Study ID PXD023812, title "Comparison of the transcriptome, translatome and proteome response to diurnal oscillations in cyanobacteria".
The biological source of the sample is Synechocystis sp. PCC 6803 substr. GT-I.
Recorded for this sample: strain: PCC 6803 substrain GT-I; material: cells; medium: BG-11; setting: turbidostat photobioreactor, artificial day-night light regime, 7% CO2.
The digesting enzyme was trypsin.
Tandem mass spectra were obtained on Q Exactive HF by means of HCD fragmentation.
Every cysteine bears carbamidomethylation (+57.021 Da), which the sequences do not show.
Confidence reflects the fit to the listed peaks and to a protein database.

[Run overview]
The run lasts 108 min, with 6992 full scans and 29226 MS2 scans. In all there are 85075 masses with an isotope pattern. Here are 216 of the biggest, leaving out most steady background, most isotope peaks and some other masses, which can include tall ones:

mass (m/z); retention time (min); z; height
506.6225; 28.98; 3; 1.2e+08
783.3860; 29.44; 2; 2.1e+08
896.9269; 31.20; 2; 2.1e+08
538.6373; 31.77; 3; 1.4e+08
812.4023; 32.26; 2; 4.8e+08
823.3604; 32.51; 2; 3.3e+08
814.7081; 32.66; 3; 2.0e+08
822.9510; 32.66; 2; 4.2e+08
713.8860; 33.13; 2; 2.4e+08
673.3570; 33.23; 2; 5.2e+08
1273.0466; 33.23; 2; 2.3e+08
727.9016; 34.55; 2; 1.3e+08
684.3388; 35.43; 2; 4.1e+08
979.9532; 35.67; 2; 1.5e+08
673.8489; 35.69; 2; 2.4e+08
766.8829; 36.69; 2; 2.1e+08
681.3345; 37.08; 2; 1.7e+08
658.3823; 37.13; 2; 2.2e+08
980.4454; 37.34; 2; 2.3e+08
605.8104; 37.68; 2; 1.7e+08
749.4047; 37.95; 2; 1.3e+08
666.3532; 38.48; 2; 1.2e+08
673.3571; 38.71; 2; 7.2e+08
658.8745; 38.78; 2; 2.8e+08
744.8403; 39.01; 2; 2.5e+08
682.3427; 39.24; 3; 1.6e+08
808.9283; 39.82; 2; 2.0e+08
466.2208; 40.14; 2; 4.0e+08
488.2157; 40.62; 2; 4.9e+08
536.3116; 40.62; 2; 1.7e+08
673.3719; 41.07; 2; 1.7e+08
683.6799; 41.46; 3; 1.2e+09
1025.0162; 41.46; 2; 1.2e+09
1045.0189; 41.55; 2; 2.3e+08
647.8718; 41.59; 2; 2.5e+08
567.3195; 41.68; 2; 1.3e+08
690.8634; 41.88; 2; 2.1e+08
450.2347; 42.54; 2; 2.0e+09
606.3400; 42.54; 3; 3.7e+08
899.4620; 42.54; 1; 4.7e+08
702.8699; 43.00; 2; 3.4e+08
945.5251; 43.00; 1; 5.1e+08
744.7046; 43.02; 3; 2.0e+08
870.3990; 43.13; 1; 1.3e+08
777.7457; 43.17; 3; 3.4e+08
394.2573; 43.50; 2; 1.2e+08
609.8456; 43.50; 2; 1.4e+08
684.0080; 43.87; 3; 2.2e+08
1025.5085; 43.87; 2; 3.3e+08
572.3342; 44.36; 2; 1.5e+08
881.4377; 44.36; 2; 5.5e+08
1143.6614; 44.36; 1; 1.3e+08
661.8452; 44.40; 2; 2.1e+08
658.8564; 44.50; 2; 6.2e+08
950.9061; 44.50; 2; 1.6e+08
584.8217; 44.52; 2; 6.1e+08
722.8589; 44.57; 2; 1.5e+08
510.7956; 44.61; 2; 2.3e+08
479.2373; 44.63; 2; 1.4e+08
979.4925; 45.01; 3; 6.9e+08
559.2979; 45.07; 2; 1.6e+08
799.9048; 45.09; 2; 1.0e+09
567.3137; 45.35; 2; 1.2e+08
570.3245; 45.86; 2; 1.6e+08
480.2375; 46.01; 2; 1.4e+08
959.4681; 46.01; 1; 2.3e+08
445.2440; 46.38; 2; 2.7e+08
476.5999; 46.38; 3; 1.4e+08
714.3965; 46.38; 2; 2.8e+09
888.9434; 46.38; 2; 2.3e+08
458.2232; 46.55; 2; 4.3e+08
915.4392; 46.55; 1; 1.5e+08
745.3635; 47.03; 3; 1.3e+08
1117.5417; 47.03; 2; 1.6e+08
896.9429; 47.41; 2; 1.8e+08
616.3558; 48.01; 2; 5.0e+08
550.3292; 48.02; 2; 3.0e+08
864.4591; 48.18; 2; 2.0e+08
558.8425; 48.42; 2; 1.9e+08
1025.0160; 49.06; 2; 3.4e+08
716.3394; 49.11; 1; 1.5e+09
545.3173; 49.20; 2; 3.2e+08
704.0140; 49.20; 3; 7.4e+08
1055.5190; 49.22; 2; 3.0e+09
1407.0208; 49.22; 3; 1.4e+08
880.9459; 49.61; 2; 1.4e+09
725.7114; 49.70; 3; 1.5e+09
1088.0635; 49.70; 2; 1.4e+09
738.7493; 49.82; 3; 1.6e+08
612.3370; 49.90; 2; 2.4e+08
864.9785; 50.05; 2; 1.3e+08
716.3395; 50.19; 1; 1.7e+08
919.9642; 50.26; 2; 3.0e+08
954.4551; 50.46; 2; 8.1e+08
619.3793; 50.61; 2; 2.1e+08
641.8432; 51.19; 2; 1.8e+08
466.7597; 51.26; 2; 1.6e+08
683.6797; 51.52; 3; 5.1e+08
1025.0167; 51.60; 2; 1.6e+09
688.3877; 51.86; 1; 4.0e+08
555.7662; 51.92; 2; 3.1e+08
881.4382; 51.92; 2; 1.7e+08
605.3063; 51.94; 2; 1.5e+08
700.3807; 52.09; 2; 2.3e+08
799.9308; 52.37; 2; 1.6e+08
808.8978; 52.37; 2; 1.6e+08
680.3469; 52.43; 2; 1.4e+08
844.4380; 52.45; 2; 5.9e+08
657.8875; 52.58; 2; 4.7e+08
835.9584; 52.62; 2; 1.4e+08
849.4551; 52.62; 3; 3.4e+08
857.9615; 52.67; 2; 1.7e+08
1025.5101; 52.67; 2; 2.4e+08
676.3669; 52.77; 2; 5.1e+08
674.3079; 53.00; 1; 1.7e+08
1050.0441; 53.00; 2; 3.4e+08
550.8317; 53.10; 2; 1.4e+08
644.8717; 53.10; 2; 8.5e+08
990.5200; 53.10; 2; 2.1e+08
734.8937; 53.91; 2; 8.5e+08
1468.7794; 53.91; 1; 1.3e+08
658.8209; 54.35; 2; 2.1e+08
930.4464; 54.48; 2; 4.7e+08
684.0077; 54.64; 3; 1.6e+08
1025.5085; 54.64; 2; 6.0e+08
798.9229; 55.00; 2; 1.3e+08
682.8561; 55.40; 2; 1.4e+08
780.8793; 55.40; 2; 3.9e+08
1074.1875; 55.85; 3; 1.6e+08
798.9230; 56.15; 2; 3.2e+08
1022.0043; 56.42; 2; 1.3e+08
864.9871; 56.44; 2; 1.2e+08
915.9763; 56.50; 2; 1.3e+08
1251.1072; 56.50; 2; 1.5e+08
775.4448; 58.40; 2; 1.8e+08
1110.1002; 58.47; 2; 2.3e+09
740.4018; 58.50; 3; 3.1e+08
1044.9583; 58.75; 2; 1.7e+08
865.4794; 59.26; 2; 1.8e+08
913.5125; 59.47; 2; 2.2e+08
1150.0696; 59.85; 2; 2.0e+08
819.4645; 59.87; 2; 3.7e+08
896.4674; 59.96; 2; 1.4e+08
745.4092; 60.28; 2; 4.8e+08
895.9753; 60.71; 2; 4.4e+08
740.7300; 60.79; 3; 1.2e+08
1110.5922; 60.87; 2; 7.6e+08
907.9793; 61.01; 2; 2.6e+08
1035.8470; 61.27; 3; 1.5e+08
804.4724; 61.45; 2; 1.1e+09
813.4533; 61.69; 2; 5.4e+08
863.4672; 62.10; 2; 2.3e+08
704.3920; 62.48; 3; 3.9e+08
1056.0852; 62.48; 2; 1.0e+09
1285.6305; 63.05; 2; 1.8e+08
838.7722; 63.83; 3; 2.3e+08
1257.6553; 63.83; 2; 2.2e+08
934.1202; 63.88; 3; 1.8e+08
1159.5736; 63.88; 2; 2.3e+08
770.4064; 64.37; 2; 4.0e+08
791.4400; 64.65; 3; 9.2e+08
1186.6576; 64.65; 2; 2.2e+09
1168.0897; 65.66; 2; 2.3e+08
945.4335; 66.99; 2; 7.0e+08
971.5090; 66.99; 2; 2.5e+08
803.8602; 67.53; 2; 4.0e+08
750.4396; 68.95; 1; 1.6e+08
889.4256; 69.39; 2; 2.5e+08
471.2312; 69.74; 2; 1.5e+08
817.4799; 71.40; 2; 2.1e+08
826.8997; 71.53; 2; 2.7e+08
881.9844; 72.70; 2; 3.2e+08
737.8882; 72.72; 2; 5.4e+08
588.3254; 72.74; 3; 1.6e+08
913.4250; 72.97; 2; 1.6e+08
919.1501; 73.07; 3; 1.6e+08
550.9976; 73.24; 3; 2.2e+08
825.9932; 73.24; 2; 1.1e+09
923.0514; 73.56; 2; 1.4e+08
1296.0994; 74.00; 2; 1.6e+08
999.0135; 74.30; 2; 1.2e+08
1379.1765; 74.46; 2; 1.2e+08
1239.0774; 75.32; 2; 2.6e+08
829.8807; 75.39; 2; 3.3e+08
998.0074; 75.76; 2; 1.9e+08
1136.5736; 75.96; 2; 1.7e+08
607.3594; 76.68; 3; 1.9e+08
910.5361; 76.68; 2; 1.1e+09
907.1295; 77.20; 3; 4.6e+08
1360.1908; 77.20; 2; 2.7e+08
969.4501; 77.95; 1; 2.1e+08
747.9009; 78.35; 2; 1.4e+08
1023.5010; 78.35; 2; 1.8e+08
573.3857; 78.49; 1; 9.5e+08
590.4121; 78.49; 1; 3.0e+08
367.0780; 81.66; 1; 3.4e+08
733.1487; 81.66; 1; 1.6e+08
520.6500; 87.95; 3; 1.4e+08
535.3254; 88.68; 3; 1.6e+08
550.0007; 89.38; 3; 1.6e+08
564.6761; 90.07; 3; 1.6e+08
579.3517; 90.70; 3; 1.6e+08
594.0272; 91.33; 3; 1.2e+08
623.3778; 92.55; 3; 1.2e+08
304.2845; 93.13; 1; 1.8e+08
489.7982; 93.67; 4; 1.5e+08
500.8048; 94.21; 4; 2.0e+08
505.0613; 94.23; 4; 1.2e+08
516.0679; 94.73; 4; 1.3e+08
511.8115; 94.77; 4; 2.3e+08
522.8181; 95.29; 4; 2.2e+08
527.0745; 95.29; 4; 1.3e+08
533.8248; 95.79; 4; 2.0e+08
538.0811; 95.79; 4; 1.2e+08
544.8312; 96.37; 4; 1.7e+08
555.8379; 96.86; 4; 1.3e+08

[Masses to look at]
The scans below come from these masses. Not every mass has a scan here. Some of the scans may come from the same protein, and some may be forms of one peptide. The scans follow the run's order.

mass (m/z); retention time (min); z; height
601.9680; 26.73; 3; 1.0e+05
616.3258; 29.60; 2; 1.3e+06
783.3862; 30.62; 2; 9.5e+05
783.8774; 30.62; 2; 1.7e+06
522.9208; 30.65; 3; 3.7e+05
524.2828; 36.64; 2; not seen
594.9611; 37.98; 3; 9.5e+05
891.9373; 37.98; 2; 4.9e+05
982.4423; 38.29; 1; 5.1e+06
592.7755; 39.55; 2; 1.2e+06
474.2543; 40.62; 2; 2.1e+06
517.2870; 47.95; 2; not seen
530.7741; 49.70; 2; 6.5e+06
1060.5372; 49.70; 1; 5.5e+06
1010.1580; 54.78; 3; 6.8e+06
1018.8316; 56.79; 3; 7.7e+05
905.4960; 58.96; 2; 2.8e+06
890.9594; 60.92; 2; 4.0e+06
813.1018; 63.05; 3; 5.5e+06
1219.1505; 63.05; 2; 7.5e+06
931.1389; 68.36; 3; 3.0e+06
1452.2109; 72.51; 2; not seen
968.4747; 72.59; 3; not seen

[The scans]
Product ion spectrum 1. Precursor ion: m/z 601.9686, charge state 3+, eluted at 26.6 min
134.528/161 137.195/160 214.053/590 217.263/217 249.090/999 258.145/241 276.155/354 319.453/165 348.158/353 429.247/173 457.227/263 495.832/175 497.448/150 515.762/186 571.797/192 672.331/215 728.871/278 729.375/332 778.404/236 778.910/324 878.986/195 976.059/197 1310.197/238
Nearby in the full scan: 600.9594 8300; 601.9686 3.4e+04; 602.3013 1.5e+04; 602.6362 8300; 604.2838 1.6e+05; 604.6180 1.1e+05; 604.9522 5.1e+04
Candidates:
1. TM[+15.9949]VINSPQGLREAN[+0.9840]EK - probable
Protein: Glutathione synthetase (gshB, P73493)
Fragment ions: 249.090 is b2, 258.145 is y2-H2O, 276.155 is y2, 348.158 is b3, 571.797 is y10^2, 672.331 is y12^2, 728.871 is y13^2, 729.375 is y13^2 iso1, 778.404 is y14^2, 778.910 is y14^2 iso1

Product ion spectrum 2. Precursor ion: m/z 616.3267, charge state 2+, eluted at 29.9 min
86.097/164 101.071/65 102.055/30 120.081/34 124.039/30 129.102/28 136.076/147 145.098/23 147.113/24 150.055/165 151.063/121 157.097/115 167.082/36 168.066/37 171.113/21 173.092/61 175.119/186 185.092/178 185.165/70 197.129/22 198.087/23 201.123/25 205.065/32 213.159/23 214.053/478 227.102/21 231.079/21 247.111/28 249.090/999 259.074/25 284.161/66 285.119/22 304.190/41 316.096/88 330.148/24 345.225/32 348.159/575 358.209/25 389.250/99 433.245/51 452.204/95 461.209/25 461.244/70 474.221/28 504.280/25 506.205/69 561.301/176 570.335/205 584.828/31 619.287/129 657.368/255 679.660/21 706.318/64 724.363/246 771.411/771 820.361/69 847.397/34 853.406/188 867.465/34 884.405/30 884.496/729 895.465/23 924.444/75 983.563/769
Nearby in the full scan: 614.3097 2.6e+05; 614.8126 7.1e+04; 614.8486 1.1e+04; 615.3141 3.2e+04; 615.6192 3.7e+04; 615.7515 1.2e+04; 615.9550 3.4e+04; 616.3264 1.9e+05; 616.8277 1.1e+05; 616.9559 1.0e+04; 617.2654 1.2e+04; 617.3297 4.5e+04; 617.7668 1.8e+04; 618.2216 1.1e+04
Candidates:
1. TM[+15.9949]VINSPQGLR - confident
Protein: Glutathione synthetase (gshB, P73493)
Fragment ions: 86.097 is immonium L/I, 101.071 is immonium Q, 171.113 is GL internal, 175.119 is y1, 185.092 is b2-CH4SO, 185.165 is VI-CO internal, 213.159 is VI internal, 231.079 is b2-H2O, 247.111 is M[+15.9949]V internal, 249.090 is b2, 284.161 is b3-CH4SO, 330.148 is b3-H2O, 345.225 is y3, 348.159 is b3, 433.245 is a4, 461.244 is b4, 570.335 is y5, 657.368 is y6, 771.411 is y7, 867.465 is y8-NH3, 884.496 is y8, 983.563 is y9
Further peaks fit a co-eluting peptide: M[+15.9949]RDSISNTAEYGDLTR [z=3] - 389.250 is y3, 504.280 is y4, 506.205 is b4, 561.301 is y5, 619.287 is b5, 706.318 is b6, 724.363 is y6, 820.361 is b7, 853.406 is y7, 924.444 is y8

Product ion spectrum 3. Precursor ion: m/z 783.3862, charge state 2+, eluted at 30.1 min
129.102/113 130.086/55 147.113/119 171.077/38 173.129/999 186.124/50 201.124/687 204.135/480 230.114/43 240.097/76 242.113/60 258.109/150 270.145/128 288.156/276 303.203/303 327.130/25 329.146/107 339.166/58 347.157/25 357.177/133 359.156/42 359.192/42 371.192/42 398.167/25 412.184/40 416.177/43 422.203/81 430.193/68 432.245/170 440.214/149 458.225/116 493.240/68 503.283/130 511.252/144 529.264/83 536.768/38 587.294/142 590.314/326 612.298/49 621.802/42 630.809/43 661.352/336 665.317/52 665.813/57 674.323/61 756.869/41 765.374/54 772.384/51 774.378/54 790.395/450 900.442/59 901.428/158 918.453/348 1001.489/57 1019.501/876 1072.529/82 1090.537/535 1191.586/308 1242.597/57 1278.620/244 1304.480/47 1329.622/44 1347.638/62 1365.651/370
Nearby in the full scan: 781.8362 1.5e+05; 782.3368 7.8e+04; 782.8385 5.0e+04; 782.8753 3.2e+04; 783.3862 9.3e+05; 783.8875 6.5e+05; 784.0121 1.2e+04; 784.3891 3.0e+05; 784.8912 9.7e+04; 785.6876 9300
Candidates:
1. SLSSTATQEASAEVGK - confident
Protein: Large ribosomal subunit protein uL18 (rplR, P73305)
Fragment ions: 129.102 is y1-H2O, 130.086 is y1-NH3, 147.113 is y1, 173.129 is a2, 186.124 is y2-H2O, 201.124 is b2, 204.135 is y2, 230.114 is TQ internal, 240.097 is QE-H2O internal, 258.109 is QE internal, 270.145 is b3-H2O, 288.156 is b3, 303.203 is y3, 329.146 is QEA internal, 347.157 is SSTA internal, 357.177 is b4-H2O, 359.156 is TQE internal, 416.177 is QEAS internal, 430.193 is ATQE internal, 432.245 is y4, 458.225 is b5-H2O, 503.283 is y5, 529.264 is b6-H2O, 536.768 is y11-H2O^2, 587.294 is y12-H2O^2, 590.314 is y6, 630.809 is y13-H2O^2, 661.352 is y7, 674.323 is y14-H2O^2, 772.384 is y8-H2O, 774.378 is parent-H2O^2, 790.395 is y8, 900.442 is y9-H2O, 901.428 is y9-NH3, 918.453 is y9, 1001.489 is y10-H2O, 1019.501 is y10, 1072.529 is y11-H2O, 1090.537 is y11, 1191.586 is y12, 1278.620 is y13, 1347.638 is y14-H2O, 1365.651 is y14

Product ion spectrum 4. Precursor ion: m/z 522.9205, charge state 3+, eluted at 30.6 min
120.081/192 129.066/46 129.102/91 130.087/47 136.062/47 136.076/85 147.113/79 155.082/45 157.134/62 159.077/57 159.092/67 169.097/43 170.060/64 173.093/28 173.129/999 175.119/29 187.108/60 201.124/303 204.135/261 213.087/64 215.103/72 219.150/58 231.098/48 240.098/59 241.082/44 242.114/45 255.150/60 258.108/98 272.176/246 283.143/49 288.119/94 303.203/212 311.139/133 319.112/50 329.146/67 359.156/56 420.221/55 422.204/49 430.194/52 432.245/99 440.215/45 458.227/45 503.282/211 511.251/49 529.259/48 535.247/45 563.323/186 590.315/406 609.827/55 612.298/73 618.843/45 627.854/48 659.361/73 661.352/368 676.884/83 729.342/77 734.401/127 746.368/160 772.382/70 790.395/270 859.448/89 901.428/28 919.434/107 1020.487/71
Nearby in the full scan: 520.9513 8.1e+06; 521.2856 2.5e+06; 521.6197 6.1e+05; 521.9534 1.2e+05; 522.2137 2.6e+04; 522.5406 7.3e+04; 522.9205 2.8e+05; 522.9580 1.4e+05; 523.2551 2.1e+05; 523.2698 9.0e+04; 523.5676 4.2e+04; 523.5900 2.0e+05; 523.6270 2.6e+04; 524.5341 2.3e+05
Against scan 3, this peptide measures about 0.98 Da heavier. The peaks in common include scan 3's y1, y2, y3, y4, y5, y6, y7 and y8. Moved by the same mass: that scan's y9 to 919.434, y10 to 1020.487.
Candidates:
1. SLSSTATQ[+0.9840]EASAEVGK - confident
Protein: Large ribosomal subunit protein uL18 (rplR, P73305)
Fragment ions: 129.102 is y1-H2O, 130.087 is y1-NH3, 147.113 is y1, 155.082 is TA-H2O internal, 159.077 is AS internal, 173.093 is TA internal, 173.129 is a2, 187.108 is y2-NH3, 201.124 is b2, 204.135 is y2, 213.087 is TQ[+0.9840]-H2O internal, 231.098 is TQ[+0.9840] internal, 288.119 is EAS internal, 303.203 is y3, 359.156 is EASA internal, 432.245 is y4, 458.227 is b5-H2O, 503.282 is y5, 529.259 is b6-H2O, 590.315 is y6, 661.352 is y7, 772.382 is y8-H2O, 790.395 is y8, 901.428 is y9-H2O, 919.434 is y9, 1020.487 is y10

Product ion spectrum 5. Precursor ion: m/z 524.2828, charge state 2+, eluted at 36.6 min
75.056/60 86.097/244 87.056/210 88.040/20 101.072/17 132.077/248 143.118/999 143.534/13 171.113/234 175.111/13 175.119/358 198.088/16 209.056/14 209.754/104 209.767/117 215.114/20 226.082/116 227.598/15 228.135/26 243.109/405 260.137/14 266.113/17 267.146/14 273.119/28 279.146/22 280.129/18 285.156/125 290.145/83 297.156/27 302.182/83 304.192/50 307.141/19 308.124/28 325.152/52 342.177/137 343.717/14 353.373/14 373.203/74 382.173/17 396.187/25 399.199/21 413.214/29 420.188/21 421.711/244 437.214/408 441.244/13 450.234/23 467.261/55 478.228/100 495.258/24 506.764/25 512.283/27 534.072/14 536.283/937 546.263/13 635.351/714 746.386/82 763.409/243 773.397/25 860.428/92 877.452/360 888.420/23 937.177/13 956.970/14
Candidates:
1. GINQVVFDR - confident
Protein: Large ribosomal subunit protein uL18 (rplR, P73305)
Fragment ions: 86.097 is immonium L/I, 87.056 is immonium N, 88.040 is immonium D, 101.072 is immonium Q, 143.118 is a2, 171.113 is b2, 175.119 is y1, 215.114 is NQ-CO internal, 228.135 is IN internal, 243.109 is NQ internal, 267.146 is b3-H2O, 273.119 is y2-NH3, 285.156 is b3, 290.145 is y2, 342.177 is NQV internal, 373.203 is y6-H2O^2, 396.187 is b4-NH3, 413.214 is b4, 420.188 is y3-NH3, 437.214 is y3, 441.244 is NQVV internal, 495.258 is b5-NH3, 512.283 is b5, 536.283 is y4, 635.351 is y5, 746.386 is y6-NH3, 763.409 is y6, 860.428 is y7-NH3, 877.452 is y7

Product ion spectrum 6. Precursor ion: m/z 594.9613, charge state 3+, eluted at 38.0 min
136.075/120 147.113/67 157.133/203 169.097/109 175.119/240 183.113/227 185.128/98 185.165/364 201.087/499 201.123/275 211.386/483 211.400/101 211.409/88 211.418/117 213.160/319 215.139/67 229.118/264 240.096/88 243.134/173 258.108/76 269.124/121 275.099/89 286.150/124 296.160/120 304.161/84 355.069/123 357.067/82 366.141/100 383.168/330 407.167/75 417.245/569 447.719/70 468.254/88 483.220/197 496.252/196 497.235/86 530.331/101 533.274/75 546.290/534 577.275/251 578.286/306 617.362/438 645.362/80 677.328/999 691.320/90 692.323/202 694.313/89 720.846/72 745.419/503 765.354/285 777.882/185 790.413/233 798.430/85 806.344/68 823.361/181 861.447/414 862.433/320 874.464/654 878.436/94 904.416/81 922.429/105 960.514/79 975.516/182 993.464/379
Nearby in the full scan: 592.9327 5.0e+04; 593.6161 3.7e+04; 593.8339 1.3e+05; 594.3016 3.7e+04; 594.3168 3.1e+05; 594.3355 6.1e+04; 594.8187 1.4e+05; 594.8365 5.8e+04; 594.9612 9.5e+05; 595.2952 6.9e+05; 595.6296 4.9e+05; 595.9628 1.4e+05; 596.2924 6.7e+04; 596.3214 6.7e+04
Candidates:
1. LDPGHDSTVAIMEAAQK - confident
Protein: Glutathione synthetase (gshB, P73493)
Fragment ions: 147.113 is y1, 201.123 is a2, 229.118 is b2, 407.167 is DPGH internal, 417.245 is y4, 497.235 is b10^2, 546.290 is y5, 677.328 is y6, 720.846 is y14-NH3^2, 777.882 is y15^2, 790.413 is y7, 823.361 is b8, 861.447 is y8, 904.416 is b9-H2O, 922.429 is b9, 960.514 is y9, 993.464 is b10
Further peaks fit a co-eluting peptide: EAIEQSILER [z=2] - 175.119 is y1, 201.087 is b2, 304.161 is y2, 530.331 is y4, 617.362 is y5, 745.419 is y6, 874.464 is y7

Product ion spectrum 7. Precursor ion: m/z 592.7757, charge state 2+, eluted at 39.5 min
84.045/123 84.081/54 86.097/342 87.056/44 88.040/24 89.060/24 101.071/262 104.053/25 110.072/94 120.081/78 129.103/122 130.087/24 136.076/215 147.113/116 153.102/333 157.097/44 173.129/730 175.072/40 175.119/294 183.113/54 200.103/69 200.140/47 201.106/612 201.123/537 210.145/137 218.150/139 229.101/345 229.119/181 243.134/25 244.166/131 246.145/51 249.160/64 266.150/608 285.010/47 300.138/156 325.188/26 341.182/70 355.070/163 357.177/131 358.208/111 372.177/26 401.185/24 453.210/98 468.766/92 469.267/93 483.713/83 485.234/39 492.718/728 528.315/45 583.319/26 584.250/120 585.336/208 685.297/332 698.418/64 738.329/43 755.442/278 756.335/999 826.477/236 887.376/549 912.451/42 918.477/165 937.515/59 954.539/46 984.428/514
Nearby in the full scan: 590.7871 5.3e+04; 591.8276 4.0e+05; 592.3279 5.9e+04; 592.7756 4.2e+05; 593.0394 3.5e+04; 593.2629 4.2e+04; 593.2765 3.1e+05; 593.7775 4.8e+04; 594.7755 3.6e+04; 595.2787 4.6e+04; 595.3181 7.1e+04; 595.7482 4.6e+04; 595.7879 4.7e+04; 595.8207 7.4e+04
Candidates:
1. SLPMATMYDR - confident
Protein: Slr1753 protein (slr1753, P73032)
Fragment ions: 86.097 is immonium L/I, 88.040 is immonium D, 104.053 is immonium M, 136.076 is immonium Y, 173.129 is a2, 175.119 is y1, 183.113 is b2-H2O, 201.106 is PM-CO internal, 201.123 is b2, 229.101 is PM internal, 300.138 is PMA internal, 401.185 is PMAT internal, 453.210 is y3, 483.713 is y8-H2O^2, 492.718 is y8^2, 584.250 is y4, 685.297 is y5, 738.329 is y6-H2O, 756.335 is y6, 887.376 is y7, 984.428 is y8

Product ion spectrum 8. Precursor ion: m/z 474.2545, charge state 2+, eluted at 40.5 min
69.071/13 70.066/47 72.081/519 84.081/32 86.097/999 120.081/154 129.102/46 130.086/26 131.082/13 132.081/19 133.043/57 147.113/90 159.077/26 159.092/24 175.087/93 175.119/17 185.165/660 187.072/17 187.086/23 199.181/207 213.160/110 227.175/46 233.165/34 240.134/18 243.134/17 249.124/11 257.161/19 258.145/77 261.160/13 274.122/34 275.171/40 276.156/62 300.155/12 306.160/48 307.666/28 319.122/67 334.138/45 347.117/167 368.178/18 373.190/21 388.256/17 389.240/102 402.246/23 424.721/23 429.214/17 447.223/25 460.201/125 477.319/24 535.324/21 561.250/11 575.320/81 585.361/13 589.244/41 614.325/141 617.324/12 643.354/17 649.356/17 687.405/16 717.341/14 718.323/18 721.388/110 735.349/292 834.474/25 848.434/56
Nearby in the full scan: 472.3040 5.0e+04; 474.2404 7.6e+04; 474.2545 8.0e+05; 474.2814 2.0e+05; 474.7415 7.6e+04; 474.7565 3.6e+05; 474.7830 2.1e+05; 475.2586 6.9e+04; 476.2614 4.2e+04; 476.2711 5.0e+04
Candidates:
1. VICWLEK - confident
Protein: Glutathione synthetase (gshB, P73493)
Fragment ions: 72.081 is immonium V, 84.081 is immonium K-NH3, 86.097 is immonium L/I, 129.102 is y1-H2O, 130.086 is y1-NH3, 133.043 is immonium C(cam), 147.113 is y1, 159.092 is immonium W, 185.165 is a2, 213.160 is b2, 243.134 is LE internal, 258.145 is y2-H2O, 274.122 is IC internal, 276.156 is y2, 319.122 is CW-CO internal, 347.117 is CW internal, 368.178 is y5^2, 373.190 is b3, 389.240 is y3, 424.721 is y6^2, 429.214 is WLE internal, 460.201 is ICW internal, 575.320 is y4, 589.244 is CWLE internal, 717.341 is y5-H2O, 718.323 is y5-NH3, 735.349 is y5, 848.434 is y6

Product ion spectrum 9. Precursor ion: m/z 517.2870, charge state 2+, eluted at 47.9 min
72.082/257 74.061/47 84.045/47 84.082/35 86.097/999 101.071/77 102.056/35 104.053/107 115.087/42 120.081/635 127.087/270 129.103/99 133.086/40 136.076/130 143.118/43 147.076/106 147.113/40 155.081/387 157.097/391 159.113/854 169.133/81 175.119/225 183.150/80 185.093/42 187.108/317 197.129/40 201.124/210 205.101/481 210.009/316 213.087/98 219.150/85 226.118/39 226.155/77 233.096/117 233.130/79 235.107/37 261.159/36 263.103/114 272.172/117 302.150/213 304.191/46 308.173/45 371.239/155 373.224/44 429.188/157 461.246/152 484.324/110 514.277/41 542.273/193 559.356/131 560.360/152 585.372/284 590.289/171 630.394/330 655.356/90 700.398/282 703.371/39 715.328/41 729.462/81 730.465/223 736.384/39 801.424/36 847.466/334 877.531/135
Candidates:
1. SVFDTIVPR - confident
Protein: Sll1687 protein (sll1687, P73713)
Fragment ions: 72.082 is immonium V, 74.061 is immonium T, 86.097 is immonium L/I, 120.081 is immonium F, 159.113 is a2, 169.133 is VP-CO internal, 175.119 is y1, 187.108 is b2, 197.129 is VP internal, 235.107 is FD-CO internal, 263.103 is FD internal, 272.172 is y2, 371.239 is y3, 484.324 is y4, 585.372 is y5, 700.398 is y6, 847.466 is y7
Further peaks fit a co-eluting peptide: GPFVAASLLR [z=2] - 155.081 is b2, 302.150 is b3, 559.356 is y5, 630.394 is y6, 729.462 is y7

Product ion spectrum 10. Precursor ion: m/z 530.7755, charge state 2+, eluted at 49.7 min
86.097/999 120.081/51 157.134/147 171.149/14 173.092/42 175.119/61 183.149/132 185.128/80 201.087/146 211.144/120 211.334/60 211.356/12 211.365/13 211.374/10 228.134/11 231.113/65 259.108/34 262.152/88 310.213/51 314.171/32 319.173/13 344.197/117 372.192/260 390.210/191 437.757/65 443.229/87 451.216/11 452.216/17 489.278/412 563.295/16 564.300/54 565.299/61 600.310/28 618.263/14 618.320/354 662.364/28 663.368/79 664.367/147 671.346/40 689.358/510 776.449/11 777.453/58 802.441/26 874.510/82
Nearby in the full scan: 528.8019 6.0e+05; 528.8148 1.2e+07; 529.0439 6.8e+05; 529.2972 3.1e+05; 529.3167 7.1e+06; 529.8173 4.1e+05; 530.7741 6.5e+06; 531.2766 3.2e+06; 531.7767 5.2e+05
Candidates:
1. [-17.0265]-QFIAEVQSR - confident
Protein: Thylakoid protein sll1769 (sll1769, P73628)
Fragment ions: 86.097 is immonium L/I, 120.081 is immonium F, 157.134 is IA-CO internal, 173.092 is AE-CO internal, 175.119 is y1, 185.128 is IA internal, 201.087 is AE internal, 228.134 is VQ internal, 231.113 is a2, 259.108 is b2, 262.152 is y2, 314.171 is IAE internal, 344.197 is a3, 372.192 is b3, 390.210 is y3, 443.229 is b4, 489.278 is y4, 600.310 is y5-H2O, 618.320 is y5, 671.346 is b6, 689.358 is y6, 802.441 is y7

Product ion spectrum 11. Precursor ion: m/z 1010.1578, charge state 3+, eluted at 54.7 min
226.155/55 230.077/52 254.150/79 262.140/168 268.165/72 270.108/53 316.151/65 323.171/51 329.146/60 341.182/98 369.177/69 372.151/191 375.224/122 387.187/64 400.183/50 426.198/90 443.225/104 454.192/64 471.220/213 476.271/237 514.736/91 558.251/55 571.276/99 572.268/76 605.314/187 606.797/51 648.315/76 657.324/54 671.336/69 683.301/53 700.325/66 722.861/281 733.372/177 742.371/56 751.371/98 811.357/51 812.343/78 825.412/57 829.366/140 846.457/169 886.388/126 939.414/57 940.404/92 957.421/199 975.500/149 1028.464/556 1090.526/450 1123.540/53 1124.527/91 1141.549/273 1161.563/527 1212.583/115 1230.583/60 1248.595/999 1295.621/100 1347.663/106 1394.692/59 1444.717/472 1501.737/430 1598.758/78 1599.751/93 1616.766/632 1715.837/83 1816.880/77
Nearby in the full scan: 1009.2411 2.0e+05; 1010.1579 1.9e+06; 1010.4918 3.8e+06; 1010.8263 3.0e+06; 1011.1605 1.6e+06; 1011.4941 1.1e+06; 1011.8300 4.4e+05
Candidates:
1. AANDVTQEGAAIATVDGPVSADELQETLDK - confident
Protein: Thylakoid protein sll1769 (sll1769, P73628)
Fragment ions: 230.077 is ND internal, 254.150 is GPV internal, 262.140 is y2, 270.108 is DGP internal, 316.151 is DVT internal, 329.146 is NDV internal, 341.182 is GPVS internal, 369.177 is VDGP internal, 372.151 is b4, 375.224 is y3, 387.187 is ATVD internal, 400.183 is ANDV internal, 443.225 is a5, 454.192 is b5-NH3, 471.220 is b5, 476.271 is y4, 572.268 is b6, 605.314 is y5, 683.301 is b7-NH3, 700.325 is b7, 722.861 is y13^2, 733.372 is y6, 742.371 is y14-H2O^2, 751.371 is y14^2, 811.357 is b8-H2O, 812.343 is b8-NH3, 829.366 is b8, 846.457 is y7, 886.388 is b9, 939.414 is b10-H2O, 940.404 is b10-NH3, 957.421 is b10, 975.500 is y8, 1028.464 is b11, 1090.526 is y9, 1123.540 is b12-H2O, 1124.527 is b12-NH3, 1141.549 is b12, 1161.563 is y10, 1212.583 is b13, 1230.583 is y11-H2O, 1248.595 is y11, 1295.621 is b14-H2O, 1347.663 is y12, 1394.692 is b15-H2O, 1444.717 is y13, 1501.737 is y14, 1598.758 is y15-H2O, 1599.751 is y15-NH3, 1616.766 is y15, 1715.837 is y16, 1816.880 is y17

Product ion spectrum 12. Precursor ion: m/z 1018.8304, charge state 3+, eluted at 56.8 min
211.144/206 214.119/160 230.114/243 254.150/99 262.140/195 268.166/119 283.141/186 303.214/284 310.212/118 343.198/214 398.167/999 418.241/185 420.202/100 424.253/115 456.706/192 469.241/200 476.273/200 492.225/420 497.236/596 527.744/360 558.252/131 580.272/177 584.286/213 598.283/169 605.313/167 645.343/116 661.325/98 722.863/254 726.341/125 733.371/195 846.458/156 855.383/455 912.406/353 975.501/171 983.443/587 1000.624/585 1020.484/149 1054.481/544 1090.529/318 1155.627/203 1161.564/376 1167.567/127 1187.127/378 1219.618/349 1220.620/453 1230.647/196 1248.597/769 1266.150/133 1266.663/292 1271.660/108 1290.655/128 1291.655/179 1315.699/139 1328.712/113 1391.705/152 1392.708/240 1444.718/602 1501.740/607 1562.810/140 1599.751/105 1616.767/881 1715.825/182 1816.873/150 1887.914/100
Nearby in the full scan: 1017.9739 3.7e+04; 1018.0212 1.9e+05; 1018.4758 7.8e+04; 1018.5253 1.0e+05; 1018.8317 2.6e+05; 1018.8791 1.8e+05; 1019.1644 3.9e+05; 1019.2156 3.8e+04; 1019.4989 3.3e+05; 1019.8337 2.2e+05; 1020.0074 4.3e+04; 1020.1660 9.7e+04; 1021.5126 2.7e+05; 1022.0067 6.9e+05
Compared with scan 11, this peptide measures about 26.02 Da heavier. Recurring here: scan 11's y10, y11, y13, y13^2, y14, y15, y16 and y17. Moved by the same mass: that scan's b4 to 398.167, b5 to 497.236, b6 to 598.283, b7 to 726.341, b8 to 855.383.
Candidates:
1. [+26.0157]-AANDVTQEGAAIATVDGPVSADELQETLDK - likely
Protein: Thylakoid protein sll1769 (sll1769, P73628), if the peptide is right
Fragment ions: 230.114 is TQ internal, 254.150 is GPV internal, 262.140 is y2, 283.141 is b3, 398.167 is b4, 469.241 is a5, 476.273 is y4, 497.236 is b5, 580.272 is b6-H2O, 598.283 is b6, 605.313 is y5, 722.863 is y13^2, 726.341 is b7, 733.371 is y6, 846.458 is y7, 855.383 is b8, 912.406 is b9, 975.501 is y8, 983.443 is b10, 1054.481 is b11, 1090.529 is y9, 1161.564 is y10, 1167.567 is b12, 1248.597 is y11, 1444.718 is y13, 1501.740 is y14, 1599.751 is y15-NH3, 1616.767 is y15, 1715.825 is y16, 1816.873 is y17, 1887.914 is y18

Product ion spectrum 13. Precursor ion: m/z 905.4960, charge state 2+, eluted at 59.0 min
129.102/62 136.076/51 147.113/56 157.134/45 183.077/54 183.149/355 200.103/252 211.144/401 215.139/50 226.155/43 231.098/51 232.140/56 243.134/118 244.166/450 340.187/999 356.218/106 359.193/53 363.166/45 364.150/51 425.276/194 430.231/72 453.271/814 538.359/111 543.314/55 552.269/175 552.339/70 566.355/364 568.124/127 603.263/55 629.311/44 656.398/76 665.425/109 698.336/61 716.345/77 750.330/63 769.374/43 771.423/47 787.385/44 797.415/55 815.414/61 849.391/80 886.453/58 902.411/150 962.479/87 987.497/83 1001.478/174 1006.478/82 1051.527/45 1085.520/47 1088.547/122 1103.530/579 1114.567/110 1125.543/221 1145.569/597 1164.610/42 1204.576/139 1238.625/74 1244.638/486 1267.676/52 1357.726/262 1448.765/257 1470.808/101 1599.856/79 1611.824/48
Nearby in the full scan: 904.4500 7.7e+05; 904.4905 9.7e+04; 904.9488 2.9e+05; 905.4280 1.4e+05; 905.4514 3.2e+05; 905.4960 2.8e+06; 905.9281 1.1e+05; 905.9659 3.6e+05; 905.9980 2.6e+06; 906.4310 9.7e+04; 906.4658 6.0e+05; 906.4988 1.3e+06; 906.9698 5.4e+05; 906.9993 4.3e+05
Candidates:
1. PLEIIVGTTDDLLADPK - confident
Protein: Slr1753 protein (slr1753, P73032)
Fragment ions: 129.102 is y1-H2O, 147.113 is y1, 183.149 is a2, 211.144 is b2, 215.139 is LE-CO internal, 226.155 is y2-H2O, 243.134 is LE internal, 244.166 is y2, 340.187 is b3, 356.218 is LEI internal, 359.193 is y3, 425.276 is a4, 430.231 is y4, 453.271 is b4, 538.359 is a5, 543.314 is y5, 566.355 is b5, 656.398 is y6, 665.425 is b6, 771.423 is y7, 886.453 is y8, 987.497 is y9, 1088.547 is y10, 1145.569 is y11, 1244.638 is y12, 1267.676 is b12, 1357.726 is y13, 1470.808 is y14, 1599.856 is y15

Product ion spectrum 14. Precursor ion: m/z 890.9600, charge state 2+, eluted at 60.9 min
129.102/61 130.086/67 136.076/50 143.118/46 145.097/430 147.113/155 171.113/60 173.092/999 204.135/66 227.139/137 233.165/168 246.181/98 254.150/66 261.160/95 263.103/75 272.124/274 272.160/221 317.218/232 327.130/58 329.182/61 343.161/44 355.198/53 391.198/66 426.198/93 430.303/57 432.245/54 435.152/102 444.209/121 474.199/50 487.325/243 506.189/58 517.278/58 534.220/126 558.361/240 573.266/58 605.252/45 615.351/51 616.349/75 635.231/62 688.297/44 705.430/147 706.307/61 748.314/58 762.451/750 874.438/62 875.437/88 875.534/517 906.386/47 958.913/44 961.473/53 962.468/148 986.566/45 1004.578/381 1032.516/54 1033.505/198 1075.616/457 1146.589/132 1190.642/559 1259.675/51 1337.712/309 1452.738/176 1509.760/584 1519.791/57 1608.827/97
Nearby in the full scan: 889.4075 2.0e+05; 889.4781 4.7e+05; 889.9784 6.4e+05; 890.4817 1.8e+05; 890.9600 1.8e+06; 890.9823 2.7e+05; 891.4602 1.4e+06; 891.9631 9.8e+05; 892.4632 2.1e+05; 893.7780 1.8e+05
Candidates:
1. TAVGDFDAELGFAGLAVK - confident
Protein: Slr1753 protein (slr1753, P73032)
Fragment ions: 129.102 is y1-H2O, 130.086 is y1-NH3, 143.118 is AV-CO internal, 145.097 is a2, 147.113 is y1, 171.113 is AV internal, 173.092 is b2, 246.181 is y2, 254.150 is b3-H2O, 263.103 is DF internal, 272.124 is VGD internal, 272.160 is b3, 317.218 is y3, 329.182 is b4, 343.161 is AVGD internal, 426.198 is b5-H2O, 430.303 is y4, 435.152 is GDFD internal, 444.209 is b5, 487.325 is y5, 558.361 is y6, 573.266 is b6-H2O, 688.297 is b7-H2O, 705.430 is y7, 706.307 is b7, 762.451 is y8, 875.534 is y9, 906.386 is b9, 986.566 is y10-H2O, 1004.578 is y10, 1075.616 is y11, 1190.642 is y12, 1337.712 is y13, 1452.738 is y14, 1509.760 is y15, 1608.827 is y16

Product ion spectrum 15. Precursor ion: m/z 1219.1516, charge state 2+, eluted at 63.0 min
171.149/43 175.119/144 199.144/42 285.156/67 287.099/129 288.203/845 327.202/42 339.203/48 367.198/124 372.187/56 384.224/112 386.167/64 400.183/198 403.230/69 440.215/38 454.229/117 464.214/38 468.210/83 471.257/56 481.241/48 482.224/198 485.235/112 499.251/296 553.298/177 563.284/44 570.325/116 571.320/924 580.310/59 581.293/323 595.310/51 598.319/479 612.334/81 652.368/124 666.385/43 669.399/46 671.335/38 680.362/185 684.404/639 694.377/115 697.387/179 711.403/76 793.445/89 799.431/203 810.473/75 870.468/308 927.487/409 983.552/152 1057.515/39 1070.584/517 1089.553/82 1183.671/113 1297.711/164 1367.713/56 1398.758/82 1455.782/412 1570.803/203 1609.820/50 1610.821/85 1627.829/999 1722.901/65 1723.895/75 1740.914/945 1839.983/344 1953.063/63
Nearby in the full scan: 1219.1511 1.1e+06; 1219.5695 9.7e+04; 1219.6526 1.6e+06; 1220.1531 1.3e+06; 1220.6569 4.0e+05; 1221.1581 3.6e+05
Candidates:
1. VVDGNLVLGDGTNISLADLPADIR - confident
Protein: Slr1753 protein (slr1753, P73032)
Fragment ions: 171.149 is a2, 175.119 is y1, 199.144 is b2, 285.156 is GNL internal, 287.099 is DGN internal, 288.203 is y2, 327.202 is NLV internal, 384.224 is GNLV internal, 386.167 is VDGN internal, 400.183 is DGNL internal, 403.230 is y3, 468.210 is b5-NH3, 485.235 is b5, 570.325 is a6, 571.320 is y5, 580.310 is b6-H2O, 581.293 is b6-NH3, 598.319 is b6, 680.362 is b7-NH3, 684.404 is y6, 697.387 is b7, 793.445 is b8-NH3, 799.431 is y7, 810.473 is b8, 870.468 is y8, 983.552 is y9, 1070.584 is y10, 1183.671 is y11, 1297.711 is y12, 1367.713 is b14, 1398.758 is y13, 1455.782 is y14, 1570.803 is y15, 1609.820 is y16-H2O, 1610.821 is y16-H2O iso1, 1627.829 is y16, 1722.901 is y17-H2O, 1723.895 is y17-NH3, 1740.914 is y17, 1839.983 is y18, 1953.063 is y19

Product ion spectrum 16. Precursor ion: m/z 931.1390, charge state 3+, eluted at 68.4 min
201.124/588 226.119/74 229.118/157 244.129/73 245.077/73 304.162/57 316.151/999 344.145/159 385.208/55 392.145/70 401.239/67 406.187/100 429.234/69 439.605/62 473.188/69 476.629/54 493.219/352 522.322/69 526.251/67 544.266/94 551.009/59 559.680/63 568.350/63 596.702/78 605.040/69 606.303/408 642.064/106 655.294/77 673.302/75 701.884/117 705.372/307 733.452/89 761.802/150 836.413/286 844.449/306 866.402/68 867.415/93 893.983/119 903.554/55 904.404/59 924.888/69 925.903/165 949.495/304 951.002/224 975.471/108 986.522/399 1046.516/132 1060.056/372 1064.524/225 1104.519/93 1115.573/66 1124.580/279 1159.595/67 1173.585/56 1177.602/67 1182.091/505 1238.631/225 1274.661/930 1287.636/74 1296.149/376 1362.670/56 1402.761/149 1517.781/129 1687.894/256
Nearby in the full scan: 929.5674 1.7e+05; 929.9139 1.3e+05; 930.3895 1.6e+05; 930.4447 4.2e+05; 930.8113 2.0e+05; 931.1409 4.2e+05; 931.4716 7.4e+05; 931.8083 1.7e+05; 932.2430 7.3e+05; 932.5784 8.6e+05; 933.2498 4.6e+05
Candidates:
1. SLDLDEFANVGLDKPIDLMVLSACR - confident
Protein: Slr1753 protein (slr1753, P73032)
Fragment ions: 201.124 is b2, 229.118 is LD internal, 244.129 is DK internal, 245.077 is DE internal, 316.151 is b3, 344.145 is DLD internal, 385.208 is VGLD internal, 392.145 is DEF internal, 401.239 is a4, 406.187 is y3, 429.234 is b4, 473.188 is DLDE internal, 493.219 is y4, 526.251 is b5-H2O, 544.266 is b5, 606.303 is y5, 655.294 is b6-H2O, 673.302 is b6, 701.884 is y12^2, 705.372 is y6, 836.413 is y7, 844.449 is y15^2, 893.983 is y16^2, 949.495 is y8, 951.002 is y17^2, 986.522 is y18^2, 1046.516 is y9-H2O, 1060.056 is y19^2, 1064.524 is y9, 1104.519 is b10, 1115.573 is y20-H2O^2, 1124.580 is y20^2, 1159.595 is y10-H2O, 1173.585 is y21-NH3^2, 1177.602 is y10, 1182.091 is y21^2, 1238.631 is y22^2, 1274.661 is y11, 1287.636 is y23-NH3^2, 1296.149 is y23^2, 1402.761 is y12, 1517.781 is y13, 1687.894 is y15

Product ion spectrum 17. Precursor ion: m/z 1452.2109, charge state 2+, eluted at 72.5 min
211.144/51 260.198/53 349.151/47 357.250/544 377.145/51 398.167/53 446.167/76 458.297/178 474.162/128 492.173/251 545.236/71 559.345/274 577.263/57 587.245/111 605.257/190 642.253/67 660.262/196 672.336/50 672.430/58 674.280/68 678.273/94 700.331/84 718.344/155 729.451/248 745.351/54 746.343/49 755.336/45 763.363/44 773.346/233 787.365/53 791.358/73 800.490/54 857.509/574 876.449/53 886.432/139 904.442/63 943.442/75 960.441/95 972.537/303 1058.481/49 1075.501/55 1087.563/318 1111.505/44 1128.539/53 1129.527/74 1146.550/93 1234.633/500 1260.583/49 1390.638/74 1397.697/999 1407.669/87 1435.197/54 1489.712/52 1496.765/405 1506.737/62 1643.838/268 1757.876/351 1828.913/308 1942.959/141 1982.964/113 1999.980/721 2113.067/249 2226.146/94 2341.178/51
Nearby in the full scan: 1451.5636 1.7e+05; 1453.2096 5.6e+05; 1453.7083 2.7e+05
Candidates:
1. SVN[+0.9840]GGFDLLGNANFVYFDDGAGITTPLK - probable
Protein: Slr1753 protein (slr1753, P73032)
Fragment ions: 211.144 is PL internal, 260.198 is y2, 357.250 is y3, 377.145 is N[+0.9840]GGF internal, 398.167 is b5-H2O, 458.297 is y4, 545.236 is b6-H2O, 559.345 is y5, 660.262 is b7-H2O, 672.430 is y6, 678.273 is b7, 729.451 is y7, 763.363 is a8, 773.346 is b8-H2O, 791.358 is b8, 800.490 is y8, 857.509 is y9, 876.449 is a9, 886.432 is b9-H2O, 904.442 is b9, 972.537 is y10, 1058.481 is b11-NH3, 1075.501 is b11, 1087.563 is y11, 1128.539 is b12-H2O, 1129.527 is b12-NH3, 1146.550 is b12, 1234.633 is y12, 1260.583 is b13, 1390.638 is b14-NH3, 1397.697 is y13, 1496.765 is y14, 1506.737 is b15, 1643.838 is y15, 1757.876 is y16, 1828.913 is y17, 1942.959 is y18, 1982.964 is y19-NH3, 1999.980 is y19, 2113.067 is y20, 2226.146 is y21, 2341.178 is y22

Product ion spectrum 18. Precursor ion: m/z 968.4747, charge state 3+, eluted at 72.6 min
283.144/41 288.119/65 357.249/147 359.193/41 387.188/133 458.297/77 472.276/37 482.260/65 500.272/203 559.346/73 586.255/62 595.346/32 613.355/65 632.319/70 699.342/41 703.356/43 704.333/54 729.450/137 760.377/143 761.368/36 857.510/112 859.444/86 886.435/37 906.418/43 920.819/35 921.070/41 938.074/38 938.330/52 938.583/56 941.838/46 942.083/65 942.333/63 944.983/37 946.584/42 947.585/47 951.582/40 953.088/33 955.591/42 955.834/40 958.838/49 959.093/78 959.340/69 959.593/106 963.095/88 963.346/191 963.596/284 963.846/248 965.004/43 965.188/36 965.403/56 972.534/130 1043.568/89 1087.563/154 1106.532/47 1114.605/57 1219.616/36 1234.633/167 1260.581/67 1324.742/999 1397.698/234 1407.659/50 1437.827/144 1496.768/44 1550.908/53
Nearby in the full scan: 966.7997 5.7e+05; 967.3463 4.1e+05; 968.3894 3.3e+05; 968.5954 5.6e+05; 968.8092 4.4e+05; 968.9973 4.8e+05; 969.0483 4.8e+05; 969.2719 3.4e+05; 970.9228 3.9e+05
Same neutral mass as scan 17, at another charge and at about the same time. The peaks in common include that scan's y5, y7, y9, y10, y11, y12, y13 and y14.
Candidates:
1. SVN[+0.9840]GGFDLLGNANFVYFDDGAGITTPLK - possible
2. SVNGGFDLLGN[+0.9840]ANFVYFDDGAGITTPLK - unlikely
3. SVNGGFDLLGNAN[+0.9840]FVYFDDGAGITTPLK - unlikely
The doubt is over which residue is modified.
Protein: Slr1753 protein (slr1753, P73032), if the peptide is right
Fragment ions (first sequence): 357.249 is y3, 458.297 is y4, 559.346 is y5, 699.342 is y13^2, 729.450 is y7, 857.510 is y9, 886.435 is b9-H2O, 972.534 is y10, 1087.563 is y11, 1234.633 is y12, 1260.581 is b13, 1397.698 is y13, 1407.659 is b14, 1496.768 is y14

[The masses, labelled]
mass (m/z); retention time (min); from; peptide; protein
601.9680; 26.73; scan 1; TM[+15.9949]VINSPQGLREAN[+0.9840]EK; gshB
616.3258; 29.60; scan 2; TM[+15.9949]VINSPQGLR; gshB
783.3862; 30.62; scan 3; SLSSTATQEASAEVGK; rplR
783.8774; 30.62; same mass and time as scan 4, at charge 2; SLSSTATQ[+0.9840]EASAEVGK; rplR
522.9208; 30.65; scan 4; SLSSTATQ[+0.9840]EASAEVGK; rplR
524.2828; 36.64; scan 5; GINQVVFDR; rplR
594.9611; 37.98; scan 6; LDPGHDSTVAIMEAAQK; gshB
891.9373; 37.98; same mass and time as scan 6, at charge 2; LDPGHDSTVAIMEAAQK; gshB
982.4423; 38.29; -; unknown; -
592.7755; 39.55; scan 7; SLPMATMYDR; Slr1753 protein (P73032)
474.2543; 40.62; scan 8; VICWLEK; gshB
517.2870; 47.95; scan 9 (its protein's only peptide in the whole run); SVFDTIVPR; Sll1687 protein (P73713) (rests on one peptide)
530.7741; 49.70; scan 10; [-17.0265]-QFIAEVQSR; sll1769
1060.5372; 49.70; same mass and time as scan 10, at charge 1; [-17.0265]-QFIAEVQSR; sll1769
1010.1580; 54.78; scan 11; AANDVTQEGAAIATVDGPVSADELQETLDK; sll1769
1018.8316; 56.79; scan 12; [+26.0157]-AANDVTQEGAAIATVDGPVSADELQETLDK (uncertain); sll1769, if the peptide is right
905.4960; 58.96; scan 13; PLEIIVGTTDDLLADPK; Slr1753 protein (P73032)
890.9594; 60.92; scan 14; TAVGDFDAELGFAGLAVK; Slr1753 protein (P73032)
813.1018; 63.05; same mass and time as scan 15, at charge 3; VVDGNLVLGDGTNISLADLPADIR; Slr1753 protein (P73032)
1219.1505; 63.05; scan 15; VVDGNLVLGDGTNISLADLPADIR; Slr1753 protein (P73032)
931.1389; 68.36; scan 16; SLDLDEFANVGLDKPIDLMVLSACR; Slr1753 protein (P73032)
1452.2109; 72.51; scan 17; SVN[+0.9840]GGFDLLGNANFVYFDDGAGITTPLK; Slr1753 protein (P73032)
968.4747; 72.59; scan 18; SVN[+0.9840]GGFDLLGNANFVYFDDGAGITTPLK (uncertain); Slr1753 protein (P73032), if the peptide is right

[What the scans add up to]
- Scans 1, 2, 6 and 8: 4 peptides of Glutathione synthetase (gshB, P73493). These scans cover residues 13-29, 118-133 and 312-318 of its 320 residues.
- Scans 3, 4 and 5: 2 peptides of Large ribosomal subunit protein uL18 (rplR, P73305). These scans cover residues 64-79 and 89-97 of its 120 residues.
- Scans 7, 13, 14, 15, 16 and 17: 6 peptides of Slr1753 protein (slr1753, P73032). These scans cover residues 449-465, 573-600, 1485-1494, 1607-1649 and 1702-1725 of its 1749 residues. Scan 18 may belong here too.
- Scans 10 and 11: 2 peptides of Thylakoid protein sll1769 (sll1769, P73628). These scans cover residues 47-85 of its 105 residues. Scan 12 may belong here too.